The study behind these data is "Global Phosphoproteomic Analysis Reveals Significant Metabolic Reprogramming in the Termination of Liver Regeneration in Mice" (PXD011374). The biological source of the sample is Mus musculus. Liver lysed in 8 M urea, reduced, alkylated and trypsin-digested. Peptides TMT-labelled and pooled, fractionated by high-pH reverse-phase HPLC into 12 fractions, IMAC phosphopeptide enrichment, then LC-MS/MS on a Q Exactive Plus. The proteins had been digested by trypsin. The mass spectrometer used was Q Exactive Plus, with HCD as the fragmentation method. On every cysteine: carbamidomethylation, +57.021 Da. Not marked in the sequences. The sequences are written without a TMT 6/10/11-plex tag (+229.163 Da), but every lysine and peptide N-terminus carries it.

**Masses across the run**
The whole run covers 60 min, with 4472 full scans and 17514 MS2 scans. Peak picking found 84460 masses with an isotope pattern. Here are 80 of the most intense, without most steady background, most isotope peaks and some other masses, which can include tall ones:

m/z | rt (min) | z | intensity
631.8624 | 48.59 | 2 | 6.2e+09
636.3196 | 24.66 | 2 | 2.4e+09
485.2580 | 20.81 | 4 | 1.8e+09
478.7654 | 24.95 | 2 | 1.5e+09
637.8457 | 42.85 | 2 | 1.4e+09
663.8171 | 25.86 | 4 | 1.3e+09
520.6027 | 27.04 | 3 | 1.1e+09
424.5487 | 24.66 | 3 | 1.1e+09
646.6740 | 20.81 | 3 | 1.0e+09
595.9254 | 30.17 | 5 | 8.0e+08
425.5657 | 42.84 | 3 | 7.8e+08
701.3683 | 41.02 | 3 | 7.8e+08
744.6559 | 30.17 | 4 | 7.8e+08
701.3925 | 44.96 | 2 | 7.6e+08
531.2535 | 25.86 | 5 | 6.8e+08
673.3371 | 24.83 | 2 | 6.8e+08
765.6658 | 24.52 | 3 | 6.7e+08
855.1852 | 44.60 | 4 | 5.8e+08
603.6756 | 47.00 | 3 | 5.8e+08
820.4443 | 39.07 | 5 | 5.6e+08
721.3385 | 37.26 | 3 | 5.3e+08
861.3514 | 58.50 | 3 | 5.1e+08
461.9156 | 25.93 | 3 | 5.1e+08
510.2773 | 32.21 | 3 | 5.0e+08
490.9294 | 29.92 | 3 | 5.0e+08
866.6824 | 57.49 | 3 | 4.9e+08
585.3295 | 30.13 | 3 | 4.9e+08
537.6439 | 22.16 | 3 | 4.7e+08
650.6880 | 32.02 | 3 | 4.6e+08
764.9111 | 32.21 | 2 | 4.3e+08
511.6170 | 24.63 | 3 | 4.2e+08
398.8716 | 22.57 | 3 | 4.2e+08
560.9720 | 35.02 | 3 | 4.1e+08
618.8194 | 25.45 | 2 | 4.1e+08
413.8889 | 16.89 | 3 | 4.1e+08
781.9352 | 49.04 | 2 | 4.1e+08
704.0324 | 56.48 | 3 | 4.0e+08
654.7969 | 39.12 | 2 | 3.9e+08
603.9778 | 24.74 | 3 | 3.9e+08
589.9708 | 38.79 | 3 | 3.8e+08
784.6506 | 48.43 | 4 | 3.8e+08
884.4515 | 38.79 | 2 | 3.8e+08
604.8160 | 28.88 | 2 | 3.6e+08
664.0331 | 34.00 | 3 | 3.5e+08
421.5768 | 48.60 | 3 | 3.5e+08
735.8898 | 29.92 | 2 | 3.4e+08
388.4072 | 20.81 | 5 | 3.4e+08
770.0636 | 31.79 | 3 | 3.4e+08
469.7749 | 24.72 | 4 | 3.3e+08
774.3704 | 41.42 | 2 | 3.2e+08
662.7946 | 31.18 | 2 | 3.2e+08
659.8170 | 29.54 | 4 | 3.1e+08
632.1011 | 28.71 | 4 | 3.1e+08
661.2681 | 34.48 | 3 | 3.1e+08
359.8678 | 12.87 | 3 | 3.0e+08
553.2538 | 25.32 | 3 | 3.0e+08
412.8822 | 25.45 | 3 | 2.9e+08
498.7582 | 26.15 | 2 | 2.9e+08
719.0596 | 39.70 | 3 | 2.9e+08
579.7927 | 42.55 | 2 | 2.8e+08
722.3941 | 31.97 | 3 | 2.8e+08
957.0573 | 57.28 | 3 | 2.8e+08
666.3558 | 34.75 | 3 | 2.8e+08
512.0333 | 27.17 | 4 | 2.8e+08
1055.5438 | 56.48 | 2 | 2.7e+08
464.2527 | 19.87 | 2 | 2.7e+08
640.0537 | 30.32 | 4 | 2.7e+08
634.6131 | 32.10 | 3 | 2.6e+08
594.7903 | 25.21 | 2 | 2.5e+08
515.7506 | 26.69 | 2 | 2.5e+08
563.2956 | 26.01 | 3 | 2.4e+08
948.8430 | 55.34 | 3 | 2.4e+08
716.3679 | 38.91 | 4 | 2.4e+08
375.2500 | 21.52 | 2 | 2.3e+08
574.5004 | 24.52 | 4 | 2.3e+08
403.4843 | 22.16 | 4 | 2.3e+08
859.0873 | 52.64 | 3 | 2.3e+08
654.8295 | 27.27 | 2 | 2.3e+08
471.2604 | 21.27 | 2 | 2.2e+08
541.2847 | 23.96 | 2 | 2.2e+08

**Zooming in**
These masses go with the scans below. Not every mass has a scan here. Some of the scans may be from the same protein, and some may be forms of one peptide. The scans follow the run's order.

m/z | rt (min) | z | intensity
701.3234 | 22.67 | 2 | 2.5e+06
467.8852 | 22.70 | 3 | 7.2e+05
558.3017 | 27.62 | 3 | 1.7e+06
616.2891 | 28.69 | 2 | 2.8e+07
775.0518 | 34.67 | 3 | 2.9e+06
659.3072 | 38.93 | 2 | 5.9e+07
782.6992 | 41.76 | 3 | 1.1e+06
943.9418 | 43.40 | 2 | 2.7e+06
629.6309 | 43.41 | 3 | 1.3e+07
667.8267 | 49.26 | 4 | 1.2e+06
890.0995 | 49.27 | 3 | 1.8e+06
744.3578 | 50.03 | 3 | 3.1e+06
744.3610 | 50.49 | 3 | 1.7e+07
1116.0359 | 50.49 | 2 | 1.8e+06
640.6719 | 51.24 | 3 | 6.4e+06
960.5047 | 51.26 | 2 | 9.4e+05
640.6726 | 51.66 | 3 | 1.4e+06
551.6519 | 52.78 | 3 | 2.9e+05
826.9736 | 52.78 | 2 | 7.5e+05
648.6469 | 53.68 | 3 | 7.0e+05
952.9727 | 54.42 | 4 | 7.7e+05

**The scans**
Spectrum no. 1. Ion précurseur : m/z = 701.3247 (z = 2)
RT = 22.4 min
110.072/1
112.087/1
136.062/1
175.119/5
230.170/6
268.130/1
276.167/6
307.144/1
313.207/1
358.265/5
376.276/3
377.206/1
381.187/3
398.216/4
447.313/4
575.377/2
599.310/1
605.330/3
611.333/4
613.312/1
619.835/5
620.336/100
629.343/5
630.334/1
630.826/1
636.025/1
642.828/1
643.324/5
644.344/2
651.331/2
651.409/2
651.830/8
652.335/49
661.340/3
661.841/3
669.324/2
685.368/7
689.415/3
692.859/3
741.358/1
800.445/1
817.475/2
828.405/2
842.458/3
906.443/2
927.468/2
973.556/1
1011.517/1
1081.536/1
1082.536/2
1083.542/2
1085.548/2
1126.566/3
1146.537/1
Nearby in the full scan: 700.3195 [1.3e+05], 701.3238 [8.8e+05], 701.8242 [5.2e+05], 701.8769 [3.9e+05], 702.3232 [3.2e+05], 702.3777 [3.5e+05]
Labelled peaks:
y1 +R 175.119
b1 +M[Oxidation] 377.206
b6 906.443
y4-H3PO4 398.216
y6-H3PO4 613.312
y7-H3PO4 741.358
y8-H3PO4 828.405
y9-H3PO4 927.468
b6-CH4SO 842.458
parent-H3PO4++ 652.335
parent-CH4SO++ 669.324
Imm-R-NH3 112.087
tag ion 230.170
Assignment: M[Oxidation]VSQSQPGS[Phospho]R
Chance of being right: 0.90
Next best: M[Oxidation]VSQS[Phospho]QPGSR (0.05)
Too few site-determining ions to place the modification firmly.
Source protein: CLIP-associating protein 2 (Clasp2, Q8BRT1)

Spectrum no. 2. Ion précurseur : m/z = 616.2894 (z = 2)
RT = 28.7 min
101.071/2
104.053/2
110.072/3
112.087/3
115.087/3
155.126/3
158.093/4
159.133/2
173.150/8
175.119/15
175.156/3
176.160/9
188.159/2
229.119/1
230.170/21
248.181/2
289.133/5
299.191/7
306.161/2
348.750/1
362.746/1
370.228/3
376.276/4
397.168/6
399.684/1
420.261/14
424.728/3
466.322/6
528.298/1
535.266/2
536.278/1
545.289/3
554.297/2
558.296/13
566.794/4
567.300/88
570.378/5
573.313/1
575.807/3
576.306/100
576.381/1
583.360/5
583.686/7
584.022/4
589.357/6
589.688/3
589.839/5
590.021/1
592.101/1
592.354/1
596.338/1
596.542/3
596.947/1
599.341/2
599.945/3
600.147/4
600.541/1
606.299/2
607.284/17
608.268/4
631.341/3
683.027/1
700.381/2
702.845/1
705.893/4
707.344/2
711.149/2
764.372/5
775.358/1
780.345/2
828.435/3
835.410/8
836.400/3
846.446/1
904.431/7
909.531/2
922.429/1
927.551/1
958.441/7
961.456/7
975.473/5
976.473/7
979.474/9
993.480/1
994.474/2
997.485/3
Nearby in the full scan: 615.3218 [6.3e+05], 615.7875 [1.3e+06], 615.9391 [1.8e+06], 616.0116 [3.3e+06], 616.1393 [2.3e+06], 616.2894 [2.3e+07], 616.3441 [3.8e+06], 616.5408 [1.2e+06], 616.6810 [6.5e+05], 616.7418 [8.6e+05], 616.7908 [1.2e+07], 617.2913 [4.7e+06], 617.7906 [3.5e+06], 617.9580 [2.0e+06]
Labelled peaks:
y1 +R 175.119
y2 +M 306.161
y4 +TQ 535.266
y5 +A 606.299
y6 +T 707.344
y7 +G 764.372
y8 +A 835.410
b1 +S[Phospho] 397.168
y1-NH3 158.093
y2-NH3 289.133
b2-H3PO4 370.228
b4-H3PO4 528.298
b4-H2O 608.268
b5-H3PO4 599.341
b6-H3PO4 700.381
b6-H2O 780.345
b7-H3PO4 828.435
parent-H3PO4++ 567.300
parent-H2O++ 607.284
Imm-Q 101.071
Imm-M 104.053
Imm-R-NH3 112.087
tag ion 230.170
Assignment: S[Phospho]AGTATQMR
Chance of being right: 0.99
Source protein: Bcl2-associated agonist of cell death (Bad, Q61337)

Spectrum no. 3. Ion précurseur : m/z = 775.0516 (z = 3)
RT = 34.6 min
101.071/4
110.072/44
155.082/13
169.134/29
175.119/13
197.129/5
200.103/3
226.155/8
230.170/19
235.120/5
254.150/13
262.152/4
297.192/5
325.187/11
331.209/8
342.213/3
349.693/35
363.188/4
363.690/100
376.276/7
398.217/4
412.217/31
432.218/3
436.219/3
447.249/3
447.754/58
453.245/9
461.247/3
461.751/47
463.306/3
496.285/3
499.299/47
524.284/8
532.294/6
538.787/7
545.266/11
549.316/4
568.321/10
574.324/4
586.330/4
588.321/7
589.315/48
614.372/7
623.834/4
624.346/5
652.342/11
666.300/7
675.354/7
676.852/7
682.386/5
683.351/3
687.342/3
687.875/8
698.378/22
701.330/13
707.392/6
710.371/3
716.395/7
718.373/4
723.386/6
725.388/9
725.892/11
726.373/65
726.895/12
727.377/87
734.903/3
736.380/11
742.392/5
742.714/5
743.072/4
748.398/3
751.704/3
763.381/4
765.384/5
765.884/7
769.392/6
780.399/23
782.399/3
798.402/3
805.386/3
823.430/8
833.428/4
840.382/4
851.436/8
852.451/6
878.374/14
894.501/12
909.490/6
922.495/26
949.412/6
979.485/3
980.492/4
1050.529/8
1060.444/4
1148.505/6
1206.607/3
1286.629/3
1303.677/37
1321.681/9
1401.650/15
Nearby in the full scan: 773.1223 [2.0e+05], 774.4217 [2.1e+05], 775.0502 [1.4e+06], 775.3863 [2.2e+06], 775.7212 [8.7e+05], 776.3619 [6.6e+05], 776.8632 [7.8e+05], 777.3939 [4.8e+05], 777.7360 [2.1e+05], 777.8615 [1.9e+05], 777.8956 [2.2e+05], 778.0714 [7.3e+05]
Labelled peaks:
y1 +R 175.119
y3 +GV 331.209
y5 +PA 499.299
y6 +S[Phospho] 666.300
y8 +PD 878.374
y9 +A 949.412
y11 +AQ 1148.505
y14 +PGV 1401.650
y14++ 701.330
b4 532.294
b5 +G 589.315
b6 +H 726.373
b6++ 363.690
b7 +P 823.430
b7++ 412.217
b8 +V 922.495
b8++ 461.751
b10++ +PG 538.787
b11++ +V 588.321
b13++ +AQ 687.875
b14++ +A 723.386
y6-H3PO4 568.321
y7-H3PO4 683.351
y8-H3PO4 780.399
y9-H3PO4 851.436
y10-NH3 1060.444
y11-H3PO4 1050.529
y14-H3PO4 1303.677
y14-H3PO4++ 652.342
a6 698.378
a8 894.501
parent-H3PO4+++ 742.392
PG internal 155.082
PV-CO internal 169.134
PV internal 197.129
AQ internal 200.103
HP internal 235.120
VPG internal 254.150
PGVA internal 325.187
PGVAQ internal 453.245
PGVAQA internal 524.284
Imm-Q 101.071
Imm-H 110.072
tag ion 230.170
Assignment: GSGTGHPVPGVAQAPDS[Phospho]PAGVR
Chance of being right: 0.99
Source protein: Beta-1-syntrophin (Sntb1, Q99L88)

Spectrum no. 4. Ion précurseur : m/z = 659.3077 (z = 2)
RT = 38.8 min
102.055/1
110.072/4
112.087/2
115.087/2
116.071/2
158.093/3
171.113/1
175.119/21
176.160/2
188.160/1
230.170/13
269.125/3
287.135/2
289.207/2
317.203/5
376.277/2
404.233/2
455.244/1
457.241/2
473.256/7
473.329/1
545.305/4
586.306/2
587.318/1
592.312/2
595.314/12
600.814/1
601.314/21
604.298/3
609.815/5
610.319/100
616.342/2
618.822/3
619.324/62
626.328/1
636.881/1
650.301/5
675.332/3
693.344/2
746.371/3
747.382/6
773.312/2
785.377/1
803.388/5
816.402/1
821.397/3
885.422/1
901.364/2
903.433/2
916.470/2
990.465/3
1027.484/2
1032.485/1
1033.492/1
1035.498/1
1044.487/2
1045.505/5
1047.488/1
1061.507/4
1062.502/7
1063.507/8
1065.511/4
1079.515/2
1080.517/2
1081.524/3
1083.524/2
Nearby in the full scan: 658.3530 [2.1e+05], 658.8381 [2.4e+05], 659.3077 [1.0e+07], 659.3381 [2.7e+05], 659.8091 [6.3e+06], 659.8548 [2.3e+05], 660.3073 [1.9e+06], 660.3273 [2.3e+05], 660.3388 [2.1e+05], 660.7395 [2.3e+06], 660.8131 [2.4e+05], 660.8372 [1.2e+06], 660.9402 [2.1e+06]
Labelled peaks:
y1 +R 175.119
y5 545.305
y6 +A 616.342
y7 +M 747.382
b1 +S 317.203
b2 +S 404.233
b5 +S[Phospho]MA 773.312
b7 +AG 901.364
y1-NH3 158.093
y2-NH3 287.135
y4-NH3 457.241
y8-H3PO4 816.402
y9-H3PO4 903.433
b3-H3PO4 473.256
b4-H3PO4 604.298
b5-H3PO4 675.332
b6-H3PO4 746.371
b7-H3PO4 803.388
b8-H3PO4 916.470
a1 289.207
parent-H3PO4++ 610.319
parent-H2O++ 650.301
GL internal 171.113
Imm-E 102.055
Imm-R-NH3 112.087
tag ion 230.170
Assignment: SSS[Phospho]MAAGLER
Chance of being right: 0.98
Source protein: BAR/IMD domain-containing adapter protein 2 (Baiap2, Q8BKX1)

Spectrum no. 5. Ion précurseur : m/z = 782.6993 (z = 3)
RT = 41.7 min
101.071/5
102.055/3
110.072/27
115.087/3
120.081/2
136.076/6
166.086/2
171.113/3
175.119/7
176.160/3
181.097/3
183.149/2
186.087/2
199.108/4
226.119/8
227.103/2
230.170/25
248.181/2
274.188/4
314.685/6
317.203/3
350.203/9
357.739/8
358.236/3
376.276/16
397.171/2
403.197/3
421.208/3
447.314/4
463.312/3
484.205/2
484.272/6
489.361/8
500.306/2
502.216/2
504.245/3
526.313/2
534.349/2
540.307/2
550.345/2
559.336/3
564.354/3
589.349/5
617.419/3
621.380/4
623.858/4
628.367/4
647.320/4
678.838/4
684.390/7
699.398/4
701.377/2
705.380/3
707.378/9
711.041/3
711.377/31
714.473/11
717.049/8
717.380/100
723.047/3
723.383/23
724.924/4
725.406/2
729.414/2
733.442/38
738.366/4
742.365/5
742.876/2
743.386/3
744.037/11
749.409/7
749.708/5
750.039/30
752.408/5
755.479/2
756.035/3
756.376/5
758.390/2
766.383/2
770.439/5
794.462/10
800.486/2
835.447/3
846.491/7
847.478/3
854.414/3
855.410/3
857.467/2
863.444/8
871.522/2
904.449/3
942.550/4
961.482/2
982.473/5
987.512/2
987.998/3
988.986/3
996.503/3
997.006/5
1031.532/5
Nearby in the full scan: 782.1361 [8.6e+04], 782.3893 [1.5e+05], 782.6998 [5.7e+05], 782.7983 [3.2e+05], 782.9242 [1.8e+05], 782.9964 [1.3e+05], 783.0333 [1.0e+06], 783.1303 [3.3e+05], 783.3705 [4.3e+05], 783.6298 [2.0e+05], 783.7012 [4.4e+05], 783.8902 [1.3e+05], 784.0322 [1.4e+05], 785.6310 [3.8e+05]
Labelled peaks:
y1 +K 376.276
y2 +S 463.312
y3 +S 550.345
y5 +PF 794.462
y8++ +LNR 589.349
b1 +S 317.203
b2 +S[Phospho] 484.205
y9-H3PO4++ 623.858
y11-H3PO4++ 752.408
b5-H3PO4 647.320
parent-H3PO4+++ 750.039
Imm-Q 101.071
Imm-E 102.055
Imm-F 120.081
tag ion 230.170
Assignment: SS[Phospho]SSSQES[Phospho]LNRPFSSK
Chance of being right: 0.45
Next best: SSSSS[Phospho]QES[Phospho]LNRPFSSK (0.15); SSS[Phospho]SSQES[Phospho]LNRPFSSK (0.15); S[Phospho]SSSSQES[Phospho]LNRPFSSK (0.05); anything else (0.20)
Too few site-determining ions to place the modification firmly.
Source protein: CLIP-associating protein 2 (Clasp2, Q8BRT1), if the peptide is right

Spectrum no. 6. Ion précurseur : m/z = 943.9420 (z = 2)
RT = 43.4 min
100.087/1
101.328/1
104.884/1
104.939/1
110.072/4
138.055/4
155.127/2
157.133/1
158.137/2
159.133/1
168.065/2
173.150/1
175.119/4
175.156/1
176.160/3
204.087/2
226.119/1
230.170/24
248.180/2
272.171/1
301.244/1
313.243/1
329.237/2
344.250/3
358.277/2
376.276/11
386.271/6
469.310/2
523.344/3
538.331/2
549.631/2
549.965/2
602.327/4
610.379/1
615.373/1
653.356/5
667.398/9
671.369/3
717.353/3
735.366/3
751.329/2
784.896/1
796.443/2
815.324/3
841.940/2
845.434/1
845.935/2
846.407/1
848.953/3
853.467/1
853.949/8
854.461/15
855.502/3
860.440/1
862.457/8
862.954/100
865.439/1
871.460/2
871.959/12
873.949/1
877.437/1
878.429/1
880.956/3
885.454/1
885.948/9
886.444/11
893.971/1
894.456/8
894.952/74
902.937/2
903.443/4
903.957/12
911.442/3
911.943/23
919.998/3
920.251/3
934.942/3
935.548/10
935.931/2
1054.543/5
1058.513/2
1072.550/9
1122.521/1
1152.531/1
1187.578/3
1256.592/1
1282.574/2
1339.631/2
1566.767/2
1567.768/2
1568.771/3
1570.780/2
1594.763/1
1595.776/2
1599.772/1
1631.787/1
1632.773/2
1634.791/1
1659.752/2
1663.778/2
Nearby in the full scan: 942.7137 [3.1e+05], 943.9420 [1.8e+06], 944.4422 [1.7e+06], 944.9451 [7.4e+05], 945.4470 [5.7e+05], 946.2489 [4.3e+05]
Labelled peaks:
y1 +K 376.276
y2 +F 523.344
y3 +S 610.379
y4 +G 667.398
y5 +E 796.443
y7 +EF 1072.550
y8 +D 1187.578
b1 +R 386.271
b4 +M[Oxidation]S[Phospho]D 815.324
y7-H2O 1054.543
y9-H3PO4 1256.592
b2-CH4SO 469.310
b3-H3PO4 602.327
b4-H3PO4 717.353
b4-CH4SO 751.329
a1 358.277
parent-H3PO4++ 894.952
parent-CH4SO++ 911.943
parent-H2O++ 934.942
tag ion 230.170
Assignment: RM[Oxidation]S[Phospho]DEFEGSFK
Chance of being right: 0.99
Source protein: Bcl2-associated agonist of cell death (Bad, Q61337)

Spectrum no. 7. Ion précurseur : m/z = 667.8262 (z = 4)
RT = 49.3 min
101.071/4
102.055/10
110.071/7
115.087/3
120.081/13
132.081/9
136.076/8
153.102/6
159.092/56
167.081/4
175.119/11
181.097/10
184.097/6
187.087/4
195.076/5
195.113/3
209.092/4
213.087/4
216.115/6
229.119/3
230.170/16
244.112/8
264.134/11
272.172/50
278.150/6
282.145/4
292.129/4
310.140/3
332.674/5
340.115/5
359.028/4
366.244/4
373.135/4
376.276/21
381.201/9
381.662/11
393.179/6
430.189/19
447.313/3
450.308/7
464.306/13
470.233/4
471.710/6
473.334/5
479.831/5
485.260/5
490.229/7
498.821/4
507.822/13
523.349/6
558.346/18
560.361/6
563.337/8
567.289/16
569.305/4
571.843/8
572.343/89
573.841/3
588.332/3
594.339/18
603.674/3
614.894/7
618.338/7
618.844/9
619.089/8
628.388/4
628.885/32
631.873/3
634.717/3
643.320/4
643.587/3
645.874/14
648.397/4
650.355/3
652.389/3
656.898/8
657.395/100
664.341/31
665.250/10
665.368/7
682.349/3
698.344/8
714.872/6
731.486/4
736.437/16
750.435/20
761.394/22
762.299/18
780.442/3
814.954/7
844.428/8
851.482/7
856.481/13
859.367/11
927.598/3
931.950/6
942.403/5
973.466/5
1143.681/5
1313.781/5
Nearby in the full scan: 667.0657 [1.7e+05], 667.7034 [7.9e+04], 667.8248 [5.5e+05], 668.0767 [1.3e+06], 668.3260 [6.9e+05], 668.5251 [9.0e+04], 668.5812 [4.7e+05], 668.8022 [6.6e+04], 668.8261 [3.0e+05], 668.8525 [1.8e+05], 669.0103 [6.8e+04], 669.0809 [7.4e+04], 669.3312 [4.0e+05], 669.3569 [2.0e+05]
Labelled peaks:
y1 +R 175.119
y2 +P 272.172
y6++ 381.662
y7 +P 859.367
y7++ 430.189
b3 +KGS 731.486
b3++ 366.244
b5 +PV 927.598
b5++ 464.306
b6++ +S 507.822
b7 +E 1143.681
b7++ 572.343
b8++ +I 628.885
b9 +G 1313.781
b9++ 657.395
b10++ +W 750.435
b11++ +E 814.954
y4-H3PO4 470.233
y5-H3PO4 567.289
y6-H3PO4 664.341
y6-H3PO4++ 332.674
y7-H3PO4 761.394
y7-H3PO4++ 381.201
y8-H3PO4 942.403
y8-H3PO4++ 471.710
b6-H2O++ 498.821
b7-H2O++ 563.337
b12-H3PO4++ 856.481
PP internal 195.113
Imm-E 102.055
Imm-W 159.092
tag ion 230.170
Assignment: KGSPVSEIGWET[Phospho]PPPES[Phospho]PR
Chance of being right: 0.99
Source protein: Beta-1-syntrophin (Sntb1, Q99L88)

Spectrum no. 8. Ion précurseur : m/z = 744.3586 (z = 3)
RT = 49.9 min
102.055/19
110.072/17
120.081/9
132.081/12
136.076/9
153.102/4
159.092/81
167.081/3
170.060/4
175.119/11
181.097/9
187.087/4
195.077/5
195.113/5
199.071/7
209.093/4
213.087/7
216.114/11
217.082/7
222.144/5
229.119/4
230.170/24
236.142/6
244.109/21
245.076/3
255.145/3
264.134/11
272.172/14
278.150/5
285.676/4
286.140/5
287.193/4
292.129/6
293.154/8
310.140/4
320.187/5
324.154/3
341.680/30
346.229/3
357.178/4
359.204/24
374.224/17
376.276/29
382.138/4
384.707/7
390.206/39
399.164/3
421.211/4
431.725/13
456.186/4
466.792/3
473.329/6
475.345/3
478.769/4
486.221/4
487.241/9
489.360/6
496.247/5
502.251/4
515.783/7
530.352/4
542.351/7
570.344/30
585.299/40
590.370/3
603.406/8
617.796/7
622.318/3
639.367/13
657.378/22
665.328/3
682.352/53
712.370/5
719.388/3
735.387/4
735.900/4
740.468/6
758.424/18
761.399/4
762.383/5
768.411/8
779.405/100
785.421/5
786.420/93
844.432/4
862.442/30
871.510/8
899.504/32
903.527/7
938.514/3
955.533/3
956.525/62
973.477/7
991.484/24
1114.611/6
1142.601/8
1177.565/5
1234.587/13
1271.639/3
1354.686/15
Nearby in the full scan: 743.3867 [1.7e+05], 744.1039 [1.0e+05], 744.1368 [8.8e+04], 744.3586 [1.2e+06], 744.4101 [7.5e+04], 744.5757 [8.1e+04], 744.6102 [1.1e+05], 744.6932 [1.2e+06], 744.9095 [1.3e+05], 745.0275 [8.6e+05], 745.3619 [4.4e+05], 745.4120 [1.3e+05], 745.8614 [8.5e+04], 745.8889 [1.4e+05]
Labelled peaks:
y1 +R 175.119
y2 +P 272.172
y3 +S 359.204
y5 +PE 585.299
y5++ 293.154
y6 +P 682.352
y6++ 341.680
y7 +P 779.405
y7++ 390.206
b1 +G 287.193
b2 +S 374.224
b4 +PV 570.344
b5 +S 657.378
b6 +E 786.420
b7 +I 899.504
b8 +G 956.525
b9 +W 1142.601
b10 +E 1271.639
y2-NH3 255.145
y6-NH3 665.328
y7-H2O 761.399
y7-NH3 762.383
y8-H3PO4 862.442
y8-H3PO4++ 431.725
y9-H3PO4 991.484
y9-H3PO4++ 496.247
y10-H3PO4 1177.565
y11-H3PO4 1234.587
y11-H3PO4++ 617.796
b5-H2O 639.367
b6-H2O 768.411
b8-H2O 938.514
b11-H3PO4 1354.686
a2 346.229
a4 542.351
a6 758.424
a7 871.510
a9 1114.611
PP internal 195.113
SE-H2O internal 199.071
GW-CO internal 216.114
SE internal 217.082
GW internal 244.109
PPE internal 324.154
PPPE internal 421.211
Imm-E 102.055
Imm-W 159.092
tag ion 230.170
Assignment: GSPVSEIGWET[Phospho]PPPESPR
Chance of being right: 0.99
Source protein: Beta-1-syntrophin (Sntb1, Q99L88)

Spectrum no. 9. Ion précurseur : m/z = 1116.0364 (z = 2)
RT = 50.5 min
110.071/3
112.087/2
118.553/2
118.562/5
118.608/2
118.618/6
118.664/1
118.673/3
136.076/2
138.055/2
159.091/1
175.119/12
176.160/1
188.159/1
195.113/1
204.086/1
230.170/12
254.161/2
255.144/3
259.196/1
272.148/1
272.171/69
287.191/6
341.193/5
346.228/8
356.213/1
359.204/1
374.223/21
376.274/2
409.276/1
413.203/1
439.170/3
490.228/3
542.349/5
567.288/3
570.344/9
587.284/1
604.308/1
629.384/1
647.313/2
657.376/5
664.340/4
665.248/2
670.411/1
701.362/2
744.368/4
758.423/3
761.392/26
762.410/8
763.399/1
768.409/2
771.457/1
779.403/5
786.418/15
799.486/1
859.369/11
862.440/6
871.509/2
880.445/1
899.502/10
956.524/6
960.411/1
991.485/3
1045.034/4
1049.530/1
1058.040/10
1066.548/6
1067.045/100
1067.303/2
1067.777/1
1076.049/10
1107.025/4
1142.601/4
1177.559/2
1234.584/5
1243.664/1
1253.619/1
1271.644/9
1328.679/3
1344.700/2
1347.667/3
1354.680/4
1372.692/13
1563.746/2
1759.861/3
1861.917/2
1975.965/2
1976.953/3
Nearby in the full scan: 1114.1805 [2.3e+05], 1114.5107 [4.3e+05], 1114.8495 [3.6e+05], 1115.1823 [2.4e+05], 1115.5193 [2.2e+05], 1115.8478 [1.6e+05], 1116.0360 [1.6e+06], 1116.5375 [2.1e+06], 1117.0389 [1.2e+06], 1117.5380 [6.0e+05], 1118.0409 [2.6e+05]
Same neutral mass as scan 8, at another charge. A modification may sit on another residue here, which would move the fragments between the two sites. The peaks in common include scan 8's b5, b6, b7, b8, b9, b10, y1 and y2.
Labelled peaks:
y1 +R 175.119
y2 +P 272.171
y3 +S[Phospho] 439.170
y7 859.369
y8 +T 960.411
b1 +G 287.191
b2 +S 374.223
b4 +PV 570.344
b5 +S 657.376
b6 +E 786.418
b7 +I 899.502
b8 +G 956.524
b9 +W 1142.601
b10 +E 1271.644
b11 +T 1372.692
y2-H2O 254.161
y2-NH3 255.144
y3-H3PO4 341.193
y5-H3PO4 567.288
y6-H3PO4 664.340
y7-H3PO4 761.392
y8-H3PO4 862.440
y9-H3PO4 991.485
y10-H3PO4 1177.559
y11-H3PO4 1234.584
y12-H3PO4 1347.667
y14-H3PO4 1563.746
y16-H3PO4 1759.861
b2-H2O 356.213
b6-H2O 768.409
b11-H2O 1354.680
b16-H3PO4 1861.917
a1 259.196
a2 346.228
a4 542.349
a5 629.384
a6 758.423
a7 871.509
a11 1344.700
parent-H3PO4++ 1067.045
parent-H2O++ 1107.025
PP internal 195.113
PVSE internal 413.203
Imm-R-NH3 112.087
Imm-W 159.091
tag ion 230.170
Assignment: GSPVSEIGWETPPPES[Phospho]PR
Chance of being right: 0.99
Source protein: Beta-1-syntrophin (Sntb1, Q99L88)

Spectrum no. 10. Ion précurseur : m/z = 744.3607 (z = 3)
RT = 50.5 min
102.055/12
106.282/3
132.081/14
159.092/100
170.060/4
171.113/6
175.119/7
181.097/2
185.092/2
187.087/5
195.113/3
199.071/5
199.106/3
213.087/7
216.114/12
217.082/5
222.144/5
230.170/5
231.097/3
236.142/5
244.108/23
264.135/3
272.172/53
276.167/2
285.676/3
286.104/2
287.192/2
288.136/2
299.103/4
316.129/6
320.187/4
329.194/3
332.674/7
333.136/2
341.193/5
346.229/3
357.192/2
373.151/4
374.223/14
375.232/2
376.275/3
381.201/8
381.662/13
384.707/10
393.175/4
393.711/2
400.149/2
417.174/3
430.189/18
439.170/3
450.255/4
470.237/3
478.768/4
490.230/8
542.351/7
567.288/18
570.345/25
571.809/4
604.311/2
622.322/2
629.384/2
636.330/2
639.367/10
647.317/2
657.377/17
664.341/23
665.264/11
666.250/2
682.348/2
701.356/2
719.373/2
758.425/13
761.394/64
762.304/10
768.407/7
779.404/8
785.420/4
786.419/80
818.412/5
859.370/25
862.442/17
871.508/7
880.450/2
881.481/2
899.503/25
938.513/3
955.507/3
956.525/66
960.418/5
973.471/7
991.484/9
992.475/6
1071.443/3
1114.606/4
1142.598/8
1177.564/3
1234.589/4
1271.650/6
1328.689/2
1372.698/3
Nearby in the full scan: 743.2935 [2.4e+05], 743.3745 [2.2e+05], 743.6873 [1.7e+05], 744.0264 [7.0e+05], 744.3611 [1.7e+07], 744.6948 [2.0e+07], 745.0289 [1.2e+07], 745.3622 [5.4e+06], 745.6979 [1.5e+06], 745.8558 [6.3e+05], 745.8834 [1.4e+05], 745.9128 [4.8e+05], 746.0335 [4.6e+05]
Same neutral mass as scan 9, in a different charge state and at about the same time. Shared peaks include that scan's b9, b10, b11, y1, y2, y3, y7 and y8.
Labelled peaks:
y1 +R 175.119
y2 +P 272.172
y3 +S[Phospho] 439.170
y5 +PE 665.264
y5++ 333.136
y6++ +P 381.662
y7 +P 859.370
y7++ 430.189
y8 +T 960.418
b1 +G 287.192
b2 +S 374.223
b4 +PV 570.345
b5 +S 657.377
b6 +E 786.419
b7 +I 899.503
b8 +G 956.525
b9 +W 1142.598
b10 +E 1271.650
b11 +T 1372.698
y3-H3PO4 341.193
y4-H3PO4 470.237
y5-H3PO4 567.288
y6-H3PO4 664.341
y6-H3PO4++ 332.674
y6-NH3++ 373.151
y7-H3PO4 761.394
y7-H3PO4++ 381.201
y8-H3PO4 862.442
y9-H3PO4 991.484
y9-H2O 1071.443
y10-H3PO4 1177.564
y11-H3PO4 1234.589
b5-H2O 639.367
b6-H2O 768.407
b8-H2O 938.513
a2 346.229
a4 542.351
a5 629.384
a6 758.425
a7 871.508
a9 1114.606
IG internal 171.113
TP-H2O internal 181.097
SP internal 185.092
PP internal 195.113
SE-H2O internal 199.071
TP internal 199.106
ET-H2O internal 213.087
GW-CO internal 216.114
SE internal 217.082
ET internal 231.097
GW internal 244.108
WE-CO internal 288.136
WE internal 316.129
IGW internal 357.192
WET internal 417.174
Imm-E 102.055
Imm-W 159.092
tag ion 230.170
Assignment: GSPVSEIGWETPPPES[Phospho]PR
Chance of being right: 0.99
Source protein: Beta-1-syntrophin (Sntb1, Q99L88)

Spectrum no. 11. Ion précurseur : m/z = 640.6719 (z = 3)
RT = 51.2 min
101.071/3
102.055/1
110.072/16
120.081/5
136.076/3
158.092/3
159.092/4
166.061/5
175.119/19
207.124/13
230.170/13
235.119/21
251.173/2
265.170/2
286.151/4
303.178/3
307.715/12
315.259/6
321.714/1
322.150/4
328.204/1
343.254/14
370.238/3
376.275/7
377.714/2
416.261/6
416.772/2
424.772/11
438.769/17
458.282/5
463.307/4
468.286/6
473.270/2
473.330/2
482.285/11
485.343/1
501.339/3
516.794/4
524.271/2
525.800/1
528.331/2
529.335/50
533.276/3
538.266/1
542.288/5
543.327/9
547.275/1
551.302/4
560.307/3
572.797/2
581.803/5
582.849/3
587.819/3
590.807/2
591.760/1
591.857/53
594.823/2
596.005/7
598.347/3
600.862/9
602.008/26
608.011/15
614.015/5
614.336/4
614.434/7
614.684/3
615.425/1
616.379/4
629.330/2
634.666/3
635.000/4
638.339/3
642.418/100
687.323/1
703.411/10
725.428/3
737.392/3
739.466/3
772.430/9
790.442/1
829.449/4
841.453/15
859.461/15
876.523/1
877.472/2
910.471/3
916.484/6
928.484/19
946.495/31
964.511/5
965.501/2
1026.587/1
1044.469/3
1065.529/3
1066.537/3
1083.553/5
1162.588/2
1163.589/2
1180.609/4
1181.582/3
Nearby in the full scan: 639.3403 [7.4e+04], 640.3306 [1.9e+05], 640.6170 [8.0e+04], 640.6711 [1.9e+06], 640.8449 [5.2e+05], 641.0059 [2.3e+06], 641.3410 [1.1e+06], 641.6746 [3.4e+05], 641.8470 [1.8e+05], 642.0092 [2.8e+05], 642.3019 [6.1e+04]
Labelled peaks:
y1 +R 175.119
y2 +Q 303.178
y3 +L 416.261
y5 +SL 616.379
y6 +S 703.411
y7 +S 790.442
y9 +SS[Phospho] 1044.469
b1 +I 343.254
b2 +W 529.335
b3 +I 642.418
b4 +P 739.466
b5 +H 876.523
b5++ 438.769
b6++ +S 482.285
y1-NH3 158.092
y2-NH3 286.151
y7-H2O 772.430
y8-H3PO4 859.461
y9-H3PO4 946.495
y10-H3PO4 1083.553
y11-H3PO4 1180.609
y11-H3PO4++ 590.807
b7-H3PO4++ 516.794
b8-H3PO4++ 560.307
b10-H2O++ 687.323
a1 315.259
a2 501.339
parent-H3PO4+++ 608.011
parent-H2O+++ 634.666
parent-NH3+++ 635.000
PH-CO internal 207.124
PH internal 235.119
PHS internal 322.150
Imm-Q 101.071
Imm-H 110.072
Imm-W 159.092
tag ion 230.170
Assignment: IWIPHSS[Phospho]SSSLLQR
Chance of being right: 0.70
Next best: IWIPHSSS[Phospho]SSLLQR (0.15); IWIPHS[Phospho]SSSSLLQR (0.10)
Too few site-determining ions to place the modification firmly.
Source protein: 6-phosphofructo-2-kinase/fructose-2,6-bisphosphatase 1 (Pfkfb1, P70266)

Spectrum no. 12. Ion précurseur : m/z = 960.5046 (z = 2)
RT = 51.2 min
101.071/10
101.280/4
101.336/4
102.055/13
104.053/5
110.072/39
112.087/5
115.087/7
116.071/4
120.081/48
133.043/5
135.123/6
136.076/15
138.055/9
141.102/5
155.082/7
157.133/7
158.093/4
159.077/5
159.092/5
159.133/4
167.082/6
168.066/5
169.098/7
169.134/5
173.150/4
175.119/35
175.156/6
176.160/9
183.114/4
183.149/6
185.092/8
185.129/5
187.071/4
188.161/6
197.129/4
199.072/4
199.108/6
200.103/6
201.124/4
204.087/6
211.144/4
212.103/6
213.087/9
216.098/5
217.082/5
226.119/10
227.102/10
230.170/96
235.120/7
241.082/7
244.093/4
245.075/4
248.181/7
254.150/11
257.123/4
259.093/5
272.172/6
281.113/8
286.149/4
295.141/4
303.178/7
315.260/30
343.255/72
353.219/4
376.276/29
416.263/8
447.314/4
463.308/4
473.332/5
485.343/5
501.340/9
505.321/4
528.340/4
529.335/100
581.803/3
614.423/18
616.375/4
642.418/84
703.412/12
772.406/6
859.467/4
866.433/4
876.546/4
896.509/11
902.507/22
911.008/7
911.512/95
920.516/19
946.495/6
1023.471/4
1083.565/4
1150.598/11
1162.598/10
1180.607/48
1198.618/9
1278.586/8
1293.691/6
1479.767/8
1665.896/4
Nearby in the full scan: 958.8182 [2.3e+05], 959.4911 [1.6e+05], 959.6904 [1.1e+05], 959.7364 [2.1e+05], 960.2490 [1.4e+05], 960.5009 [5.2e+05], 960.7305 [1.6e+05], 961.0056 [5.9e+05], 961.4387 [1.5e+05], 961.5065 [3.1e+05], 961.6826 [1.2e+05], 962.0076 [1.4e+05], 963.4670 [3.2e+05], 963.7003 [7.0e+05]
Labelled peaks:
y1 +R 175.119
y2 +Q 303.178
y3 +L 416.263
y5 +SL 616.375
y6 +S 703.412
y11 1278.586
b1 +I 343.255
b2 +W 529.335
b3 +I 642.418
y1-NH3 158.093
y2-NH3 286.149
y8-H3PO4 859.467
y9-H3PO4 946.495
y10-H3PO4 1083.565
y11-H3PO4 1180.607
y13-H3PO4 1479.767
b10-H3PO4 1293.691
a1 315.260
a2 501.340
a3 614.423
parent-H3PO4++ 911.512
SL-H2O internal 183.114
IP-CO internal 183.149
SL internal 201.124
IP internal 211.144
PH internal 235.120
Imm-Q 101.071
Imm-H 110.072
Imm-R-NH3 112.087
Imm-W 159.092
tag ion 230.170
Assignment: IWIPHSSS[Phospho]SSLLQR
Chance of being right: 0.45
Next best: IWIPHSS[Phospho]SSSLLQR (0.30); IWIPHS[Phospho]SSSSLLQR (0.25)
Too few site-determining ions to place the modification firmly.
Source protein: 6-phosphofructo-2-kinase/fructose-2,6-bisphosphatase 1 (Pfkfb1, P70266)

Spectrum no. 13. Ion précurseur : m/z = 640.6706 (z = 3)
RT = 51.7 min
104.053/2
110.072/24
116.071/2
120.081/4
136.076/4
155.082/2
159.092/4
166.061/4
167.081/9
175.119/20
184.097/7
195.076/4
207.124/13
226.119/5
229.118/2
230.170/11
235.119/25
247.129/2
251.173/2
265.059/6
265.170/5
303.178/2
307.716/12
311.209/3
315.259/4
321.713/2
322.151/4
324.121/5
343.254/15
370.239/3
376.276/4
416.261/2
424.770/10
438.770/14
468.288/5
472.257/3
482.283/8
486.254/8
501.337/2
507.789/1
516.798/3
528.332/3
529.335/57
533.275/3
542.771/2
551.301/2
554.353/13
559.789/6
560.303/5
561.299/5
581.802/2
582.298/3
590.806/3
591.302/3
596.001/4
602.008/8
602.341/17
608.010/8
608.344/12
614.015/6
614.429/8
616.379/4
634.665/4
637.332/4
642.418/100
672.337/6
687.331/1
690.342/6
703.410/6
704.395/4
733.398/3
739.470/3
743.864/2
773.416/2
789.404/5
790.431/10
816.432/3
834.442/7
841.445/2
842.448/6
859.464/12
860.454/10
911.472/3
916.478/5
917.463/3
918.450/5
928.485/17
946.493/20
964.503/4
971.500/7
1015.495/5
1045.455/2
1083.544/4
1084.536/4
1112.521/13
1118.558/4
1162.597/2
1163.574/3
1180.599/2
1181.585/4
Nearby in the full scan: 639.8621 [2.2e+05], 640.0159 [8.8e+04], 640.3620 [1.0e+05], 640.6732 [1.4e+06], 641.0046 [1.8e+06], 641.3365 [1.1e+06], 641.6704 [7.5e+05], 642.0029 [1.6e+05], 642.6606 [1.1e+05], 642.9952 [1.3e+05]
Labelled peaks:
y1 +R 175.119
y2 +Q 303.178
y3 +L 416.261
y5 +SL 616.379
y6 +S 703.410
b1 +I 343.254
b2 +W 529.335
b3 +I 642.418
b4 +P 739.470
b5++ +H 438.770
b6++ +S 482.283
y7-NH3 773.416
y8-H3PO4 859.464
y9-H3PO4 946.493
y11-H3PO4 1180.599
y11-H3PO4++ 590.806
b7-H3PO4++ 516.798
b10-H2O++ 687.331
b11-H2O++ 743.864
a1 315.259
a2 501.337
a3 614.429
parent-H3PO4+++ 608.010
parent-H2O+++ 634.665
PH-CO internal 207.124
PH internal 235.119
PHS internal 322.151
Imm-H 110.072
Imm-W 159.092
tag ion 230.170
parent-H3PO4+++ isotope 608.344
Assignment: IWIPHSS[Phospho]SSSLLQR
Chance of being right: 0.95
Source protein: 6-phosphofructo-2-kinase/fructose-2,6-bisphosphatase 1 (Pfkfb1, P70266)

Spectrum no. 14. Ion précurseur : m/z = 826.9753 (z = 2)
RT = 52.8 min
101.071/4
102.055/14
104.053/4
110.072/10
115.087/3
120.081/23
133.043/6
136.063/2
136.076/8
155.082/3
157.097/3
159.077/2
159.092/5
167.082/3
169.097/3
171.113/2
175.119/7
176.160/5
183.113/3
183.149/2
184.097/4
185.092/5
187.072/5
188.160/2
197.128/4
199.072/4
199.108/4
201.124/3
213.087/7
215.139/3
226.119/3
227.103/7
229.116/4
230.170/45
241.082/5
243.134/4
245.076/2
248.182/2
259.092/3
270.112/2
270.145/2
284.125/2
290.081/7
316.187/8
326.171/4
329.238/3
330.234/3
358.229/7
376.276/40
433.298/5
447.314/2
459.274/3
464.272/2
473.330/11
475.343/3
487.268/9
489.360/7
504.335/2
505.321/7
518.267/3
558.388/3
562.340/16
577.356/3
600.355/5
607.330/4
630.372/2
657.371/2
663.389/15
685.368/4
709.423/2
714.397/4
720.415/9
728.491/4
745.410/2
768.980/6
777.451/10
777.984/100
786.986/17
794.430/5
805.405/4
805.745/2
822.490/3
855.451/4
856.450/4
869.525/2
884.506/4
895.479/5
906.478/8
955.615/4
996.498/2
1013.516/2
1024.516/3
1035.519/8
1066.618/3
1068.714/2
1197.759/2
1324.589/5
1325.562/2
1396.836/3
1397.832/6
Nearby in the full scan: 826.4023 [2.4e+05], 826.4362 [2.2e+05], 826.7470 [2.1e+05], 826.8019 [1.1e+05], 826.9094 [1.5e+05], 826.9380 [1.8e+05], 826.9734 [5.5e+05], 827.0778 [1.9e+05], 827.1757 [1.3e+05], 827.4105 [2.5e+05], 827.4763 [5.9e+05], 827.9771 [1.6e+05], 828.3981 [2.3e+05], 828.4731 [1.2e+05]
Labelled peaks:
y1 +K 376.276
y2 +I 489.360
b1 +Q 358.229
b2 +E 487.268
b3 +L 600.355
b4 +G 657.371
b5 +G 714.397
b7 +LG 884.506
y3-H3PO4 558.388
y5-H3PO4 728.491
y8-H3PO4 955.615
b9-H3PO4 1066.618
a1 330.234
a2 459.274
parent-H3PO4++ 777.984
Imm-Q 101.071
Imm-E 102.055
tag ion 230.170
Assignment: QELGGLGIS[Phospho]IK
Chance of being right: 0.99
Source protein: Beta-1-syntrophin (Sntb1, Q99L88)

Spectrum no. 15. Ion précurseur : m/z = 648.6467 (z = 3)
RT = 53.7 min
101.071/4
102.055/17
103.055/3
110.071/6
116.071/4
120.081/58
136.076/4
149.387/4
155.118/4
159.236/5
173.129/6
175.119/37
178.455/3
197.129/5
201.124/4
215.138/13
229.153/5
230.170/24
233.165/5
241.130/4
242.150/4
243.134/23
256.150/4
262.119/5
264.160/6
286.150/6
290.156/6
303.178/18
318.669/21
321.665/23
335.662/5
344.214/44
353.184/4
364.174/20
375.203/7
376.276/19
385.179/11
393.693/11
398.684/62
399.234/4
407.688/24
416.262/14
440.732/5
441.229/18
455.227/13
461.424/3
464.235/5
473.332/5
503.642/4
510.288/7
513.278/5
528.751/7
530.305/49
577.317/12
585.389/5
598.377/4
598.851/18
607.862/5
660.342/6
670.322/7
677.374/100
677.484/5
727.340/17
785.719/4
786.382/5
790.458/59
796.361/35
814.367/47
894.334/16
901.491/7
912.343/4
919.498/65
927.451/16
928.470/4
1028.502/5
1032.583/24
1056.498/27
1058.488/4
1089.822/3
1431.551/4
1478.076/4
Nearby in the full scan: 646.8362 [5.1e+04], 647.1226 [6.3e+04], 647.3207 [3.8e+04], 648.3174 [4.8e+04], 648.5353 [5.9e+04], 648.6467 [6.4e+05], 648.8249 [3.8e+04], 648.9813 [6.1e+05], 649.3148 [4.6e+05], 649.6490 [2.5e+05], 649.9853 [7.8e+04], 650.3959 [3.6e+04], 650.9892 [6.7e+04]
Labelled peaks:
y1 +R 175.119
y2 +Q 303.178
y3 +L 416.262
y4 +N 530.305
y5 +F 677.374
y6 +L 790.458
y7 +E 919.498
y8 +L 1032.583
b1 +N 344.214
b6 912.343
y2-NH3 286.150
y3-NH3 399.234
y4-NH3 513.278
y5-NH3 660.342
y7-H2O 901.491
b3-H3PO4 510.288
b4-H3PO4 670.322
b5-H3PO4 727.340
b6-H3PO4 814.367
b6-H2O 894.334
b7-H3PO4 927.451
b8-H3PO4 1056.498
SL-CO internal 173.129
SL internal 201.124
LE-CO internal 215.138
LQ internal 242.150
LE internal 243.134
FN internal 262.119
LFN internal 375.203
Imm-Q 101.071
Imm-E 102.055
Imm-F 120.081
tag ion 230.170
Assignment: NPS[Phospho]CGSLELFNLQR
Chance of being right: 0.99
Source protein: Rho GTPase-activating protein 15 (Arhgap15, Q811M1)

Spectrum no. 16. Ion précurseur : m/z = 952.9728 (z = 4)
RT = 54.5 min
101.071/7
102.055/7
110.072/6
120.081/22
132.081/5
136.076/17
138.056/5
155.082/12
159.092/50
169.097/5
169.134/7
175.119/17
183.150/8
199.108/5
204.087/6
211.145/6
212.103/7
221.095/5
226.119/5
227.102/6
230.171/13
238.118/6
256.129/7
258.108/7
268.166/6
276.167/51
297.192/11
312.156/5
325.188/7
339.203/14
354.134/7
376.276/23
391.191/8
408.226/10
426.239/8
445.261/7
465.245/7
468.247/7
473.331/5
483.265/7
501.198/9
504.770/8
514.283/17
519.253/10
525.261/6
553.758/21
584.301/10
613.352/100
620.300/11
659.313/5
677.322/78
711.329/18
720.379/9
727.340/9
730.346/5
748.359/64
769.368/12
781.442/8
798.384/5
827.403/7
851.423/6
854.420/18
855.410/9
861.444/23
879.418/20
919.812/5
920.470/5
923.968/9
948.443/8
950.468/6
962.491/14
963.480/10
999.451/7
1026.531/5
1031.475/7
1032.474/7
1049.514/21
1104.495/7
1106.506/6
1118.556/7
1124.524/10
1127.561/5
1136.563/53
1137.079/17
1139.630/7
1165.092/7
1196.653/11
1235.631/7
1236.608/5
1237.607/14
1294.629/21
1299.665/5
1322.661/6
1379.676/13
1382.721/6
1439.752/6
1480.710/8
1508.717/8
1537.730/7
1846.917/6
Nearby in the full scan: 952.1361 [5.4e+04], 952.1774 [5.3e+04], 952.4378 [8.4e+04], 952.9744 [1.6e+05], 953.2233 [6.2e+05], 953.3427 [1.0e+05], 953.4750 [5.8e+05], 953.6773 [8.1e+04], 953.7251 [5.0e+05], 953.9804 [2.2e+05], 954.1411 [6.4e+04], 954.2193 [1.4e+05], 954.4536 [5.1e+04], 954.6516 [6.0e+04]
Labelled peaks:
y1 +R 175.119
y2 +T 276.167
y3 +D 391.191
y4 +Q 519.253
y5 +T 620.300
y6 +G 677.322
y7 +A 748.359
y8 +L 861.444
y9 +T 962.491
y10 +S 1049.514
y10++ 525.261
y11 +S 1136.563
y12 +V 1235.631
y13 +S 1322.661
y14 +G 1379.676
y15 +E 1508.717
y18 +PLQ 1846.917
y18++ 923.968
y24++ 1165.092
b2 +SQ 445.261
b4 +S[Phospho]V 711.329
b6 +PA 879.418
b9 +STG 1124.524
b10 +L 1237.607
b11 +G 1294.629
b12 +W 1480.710
b13 +G 1537.730
y6-H2O 659.313
y7-H2O 730.346
y11-H2O 1118.556
y23-H2O++ 1127.561
b3-H3PO4 514.283
b4-H3PO4 613.352
b6-H3PO4 781.442
b7-H2O 948.443
b9-H2O 1106.506
b10-H3PO4 1139.630
b11-H3PO4 1196.653
b12-H3PO4 1382.721
b13-H3PO4 1439.752
a6 851.423
GP internal 155.082
PA internal 169.097
PL-CO internal 183.150
TP internal 199.108
PL internal 211.145
GPG internal 212.103
PAS-H2O internal 238.118
PAS internal 256.129
QE internal 258.108
VPA internal 268.166
GPGL internal 325.188
PLQ internal 339.203
PGLGT internal 426.239
PLQE internal 468.247
Imm-Q 101.071
Imm-E 102.055
Imm-W 159.092
tag ion 230.171
Assignment: SQS[Phospho]VPASTGLGWGPGLGTPLQEGSVSSTLAGTQDTR
Chance of being right: 0.95
Source protein: Neurobeachin-like protein 2 (Nbeal2, Q6ZQA0)

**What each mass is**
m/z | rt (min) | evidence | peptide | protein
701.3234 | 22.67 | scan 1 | M[Oxidation]VSQSQPGS[Phospho]R (site uncertain) | Clasp2
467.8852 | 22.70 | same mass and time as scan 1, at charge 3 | M[Oxidation]VSQSQPGS[Phospho]R (site uncertain) | Clasp2
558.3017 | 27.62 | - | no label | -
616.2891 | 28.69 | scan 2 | S[Phospho]AGTATQMR | Bad
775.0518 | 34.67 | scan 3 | GSGTGHPVPGVAQAPDS[Phospho]PAGVR | Sntb1
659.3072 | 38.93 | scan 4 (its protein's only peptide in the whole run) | SSS[Phospho]MAAGLER | Baiap2 (rests on one peptide)
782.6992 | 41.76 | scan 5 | SS[Phospho]SSSQES[Phospho]LNRPFSSK (only a guess) | Clasp2, if the peptide is right
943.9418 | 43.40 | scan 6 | RM[Oxidation]S[Phospho]DEFEGSFK | Bad
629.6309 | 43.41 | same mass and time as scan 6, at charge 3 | RM[Oxidation]S[Phospho]DEFEGSFK | Bad
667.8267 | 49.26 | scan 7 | KGSPVSEIGWET[Phospho]PPPES[Phospho]PR | Sntb1
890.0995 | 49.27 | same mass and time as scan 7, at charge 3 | KGSPVSEIGWET[Phospho]PPPES[Phospho]PR | Sntb1
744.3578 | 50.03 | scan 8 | GSPVSEIGWET[Phospho]PPPESPR | Sntb1
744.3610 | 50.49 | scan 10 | GSPVSEIGWETPPPES[Phospho]PR | Sntb1
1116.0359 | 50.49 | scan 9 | GSPVSEIGWETPPPES[Phospho]PR | Sntb1
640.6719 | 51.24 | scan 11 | IWIPHSS[Phospho]SSSLLQR (site uncertain) | Pfkfb1
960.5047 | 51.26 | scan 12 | IWIPHSSS[Phospho]SSLLQR (site uncertain) | Pfkfb1
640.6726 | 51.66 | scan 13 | IWIPHSS[Phospho]SSSLLQR | Pfkfb1
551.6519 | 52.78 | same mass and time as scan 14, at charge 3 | QELGGLGIS[Phospho]IK | Sntb1
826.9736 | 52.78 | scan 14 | QELGGLGIS[Phospho]IK | Sntb1
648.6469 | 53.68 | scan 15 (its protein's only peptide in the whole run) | NPS[Phospho]CGSLELFNLQR | Arhgap15 (rests on one peptide)
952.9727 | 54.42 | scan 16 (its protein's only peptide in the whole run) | SQS[Phospho]VPASTGLGWGPGLGTPLQEGSVSSTLAGTQDTR | Nbeal2 (rests on one peptide)

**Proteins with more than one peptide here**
- Scans 2 and 6: 2 peptides of Bcl2-associated agonist of cell death (Bad, Q61337). These scans cover residues 153-163 and 170-178 of its 204 residues.
- Scans 3, 7, 8, 9, 10 and 14: 4 peptides of Beta-1-syntrophin (Sntb1, Q99L88). These scans cover residues 70-91, 117-127 and 202-220 of its 537 residues.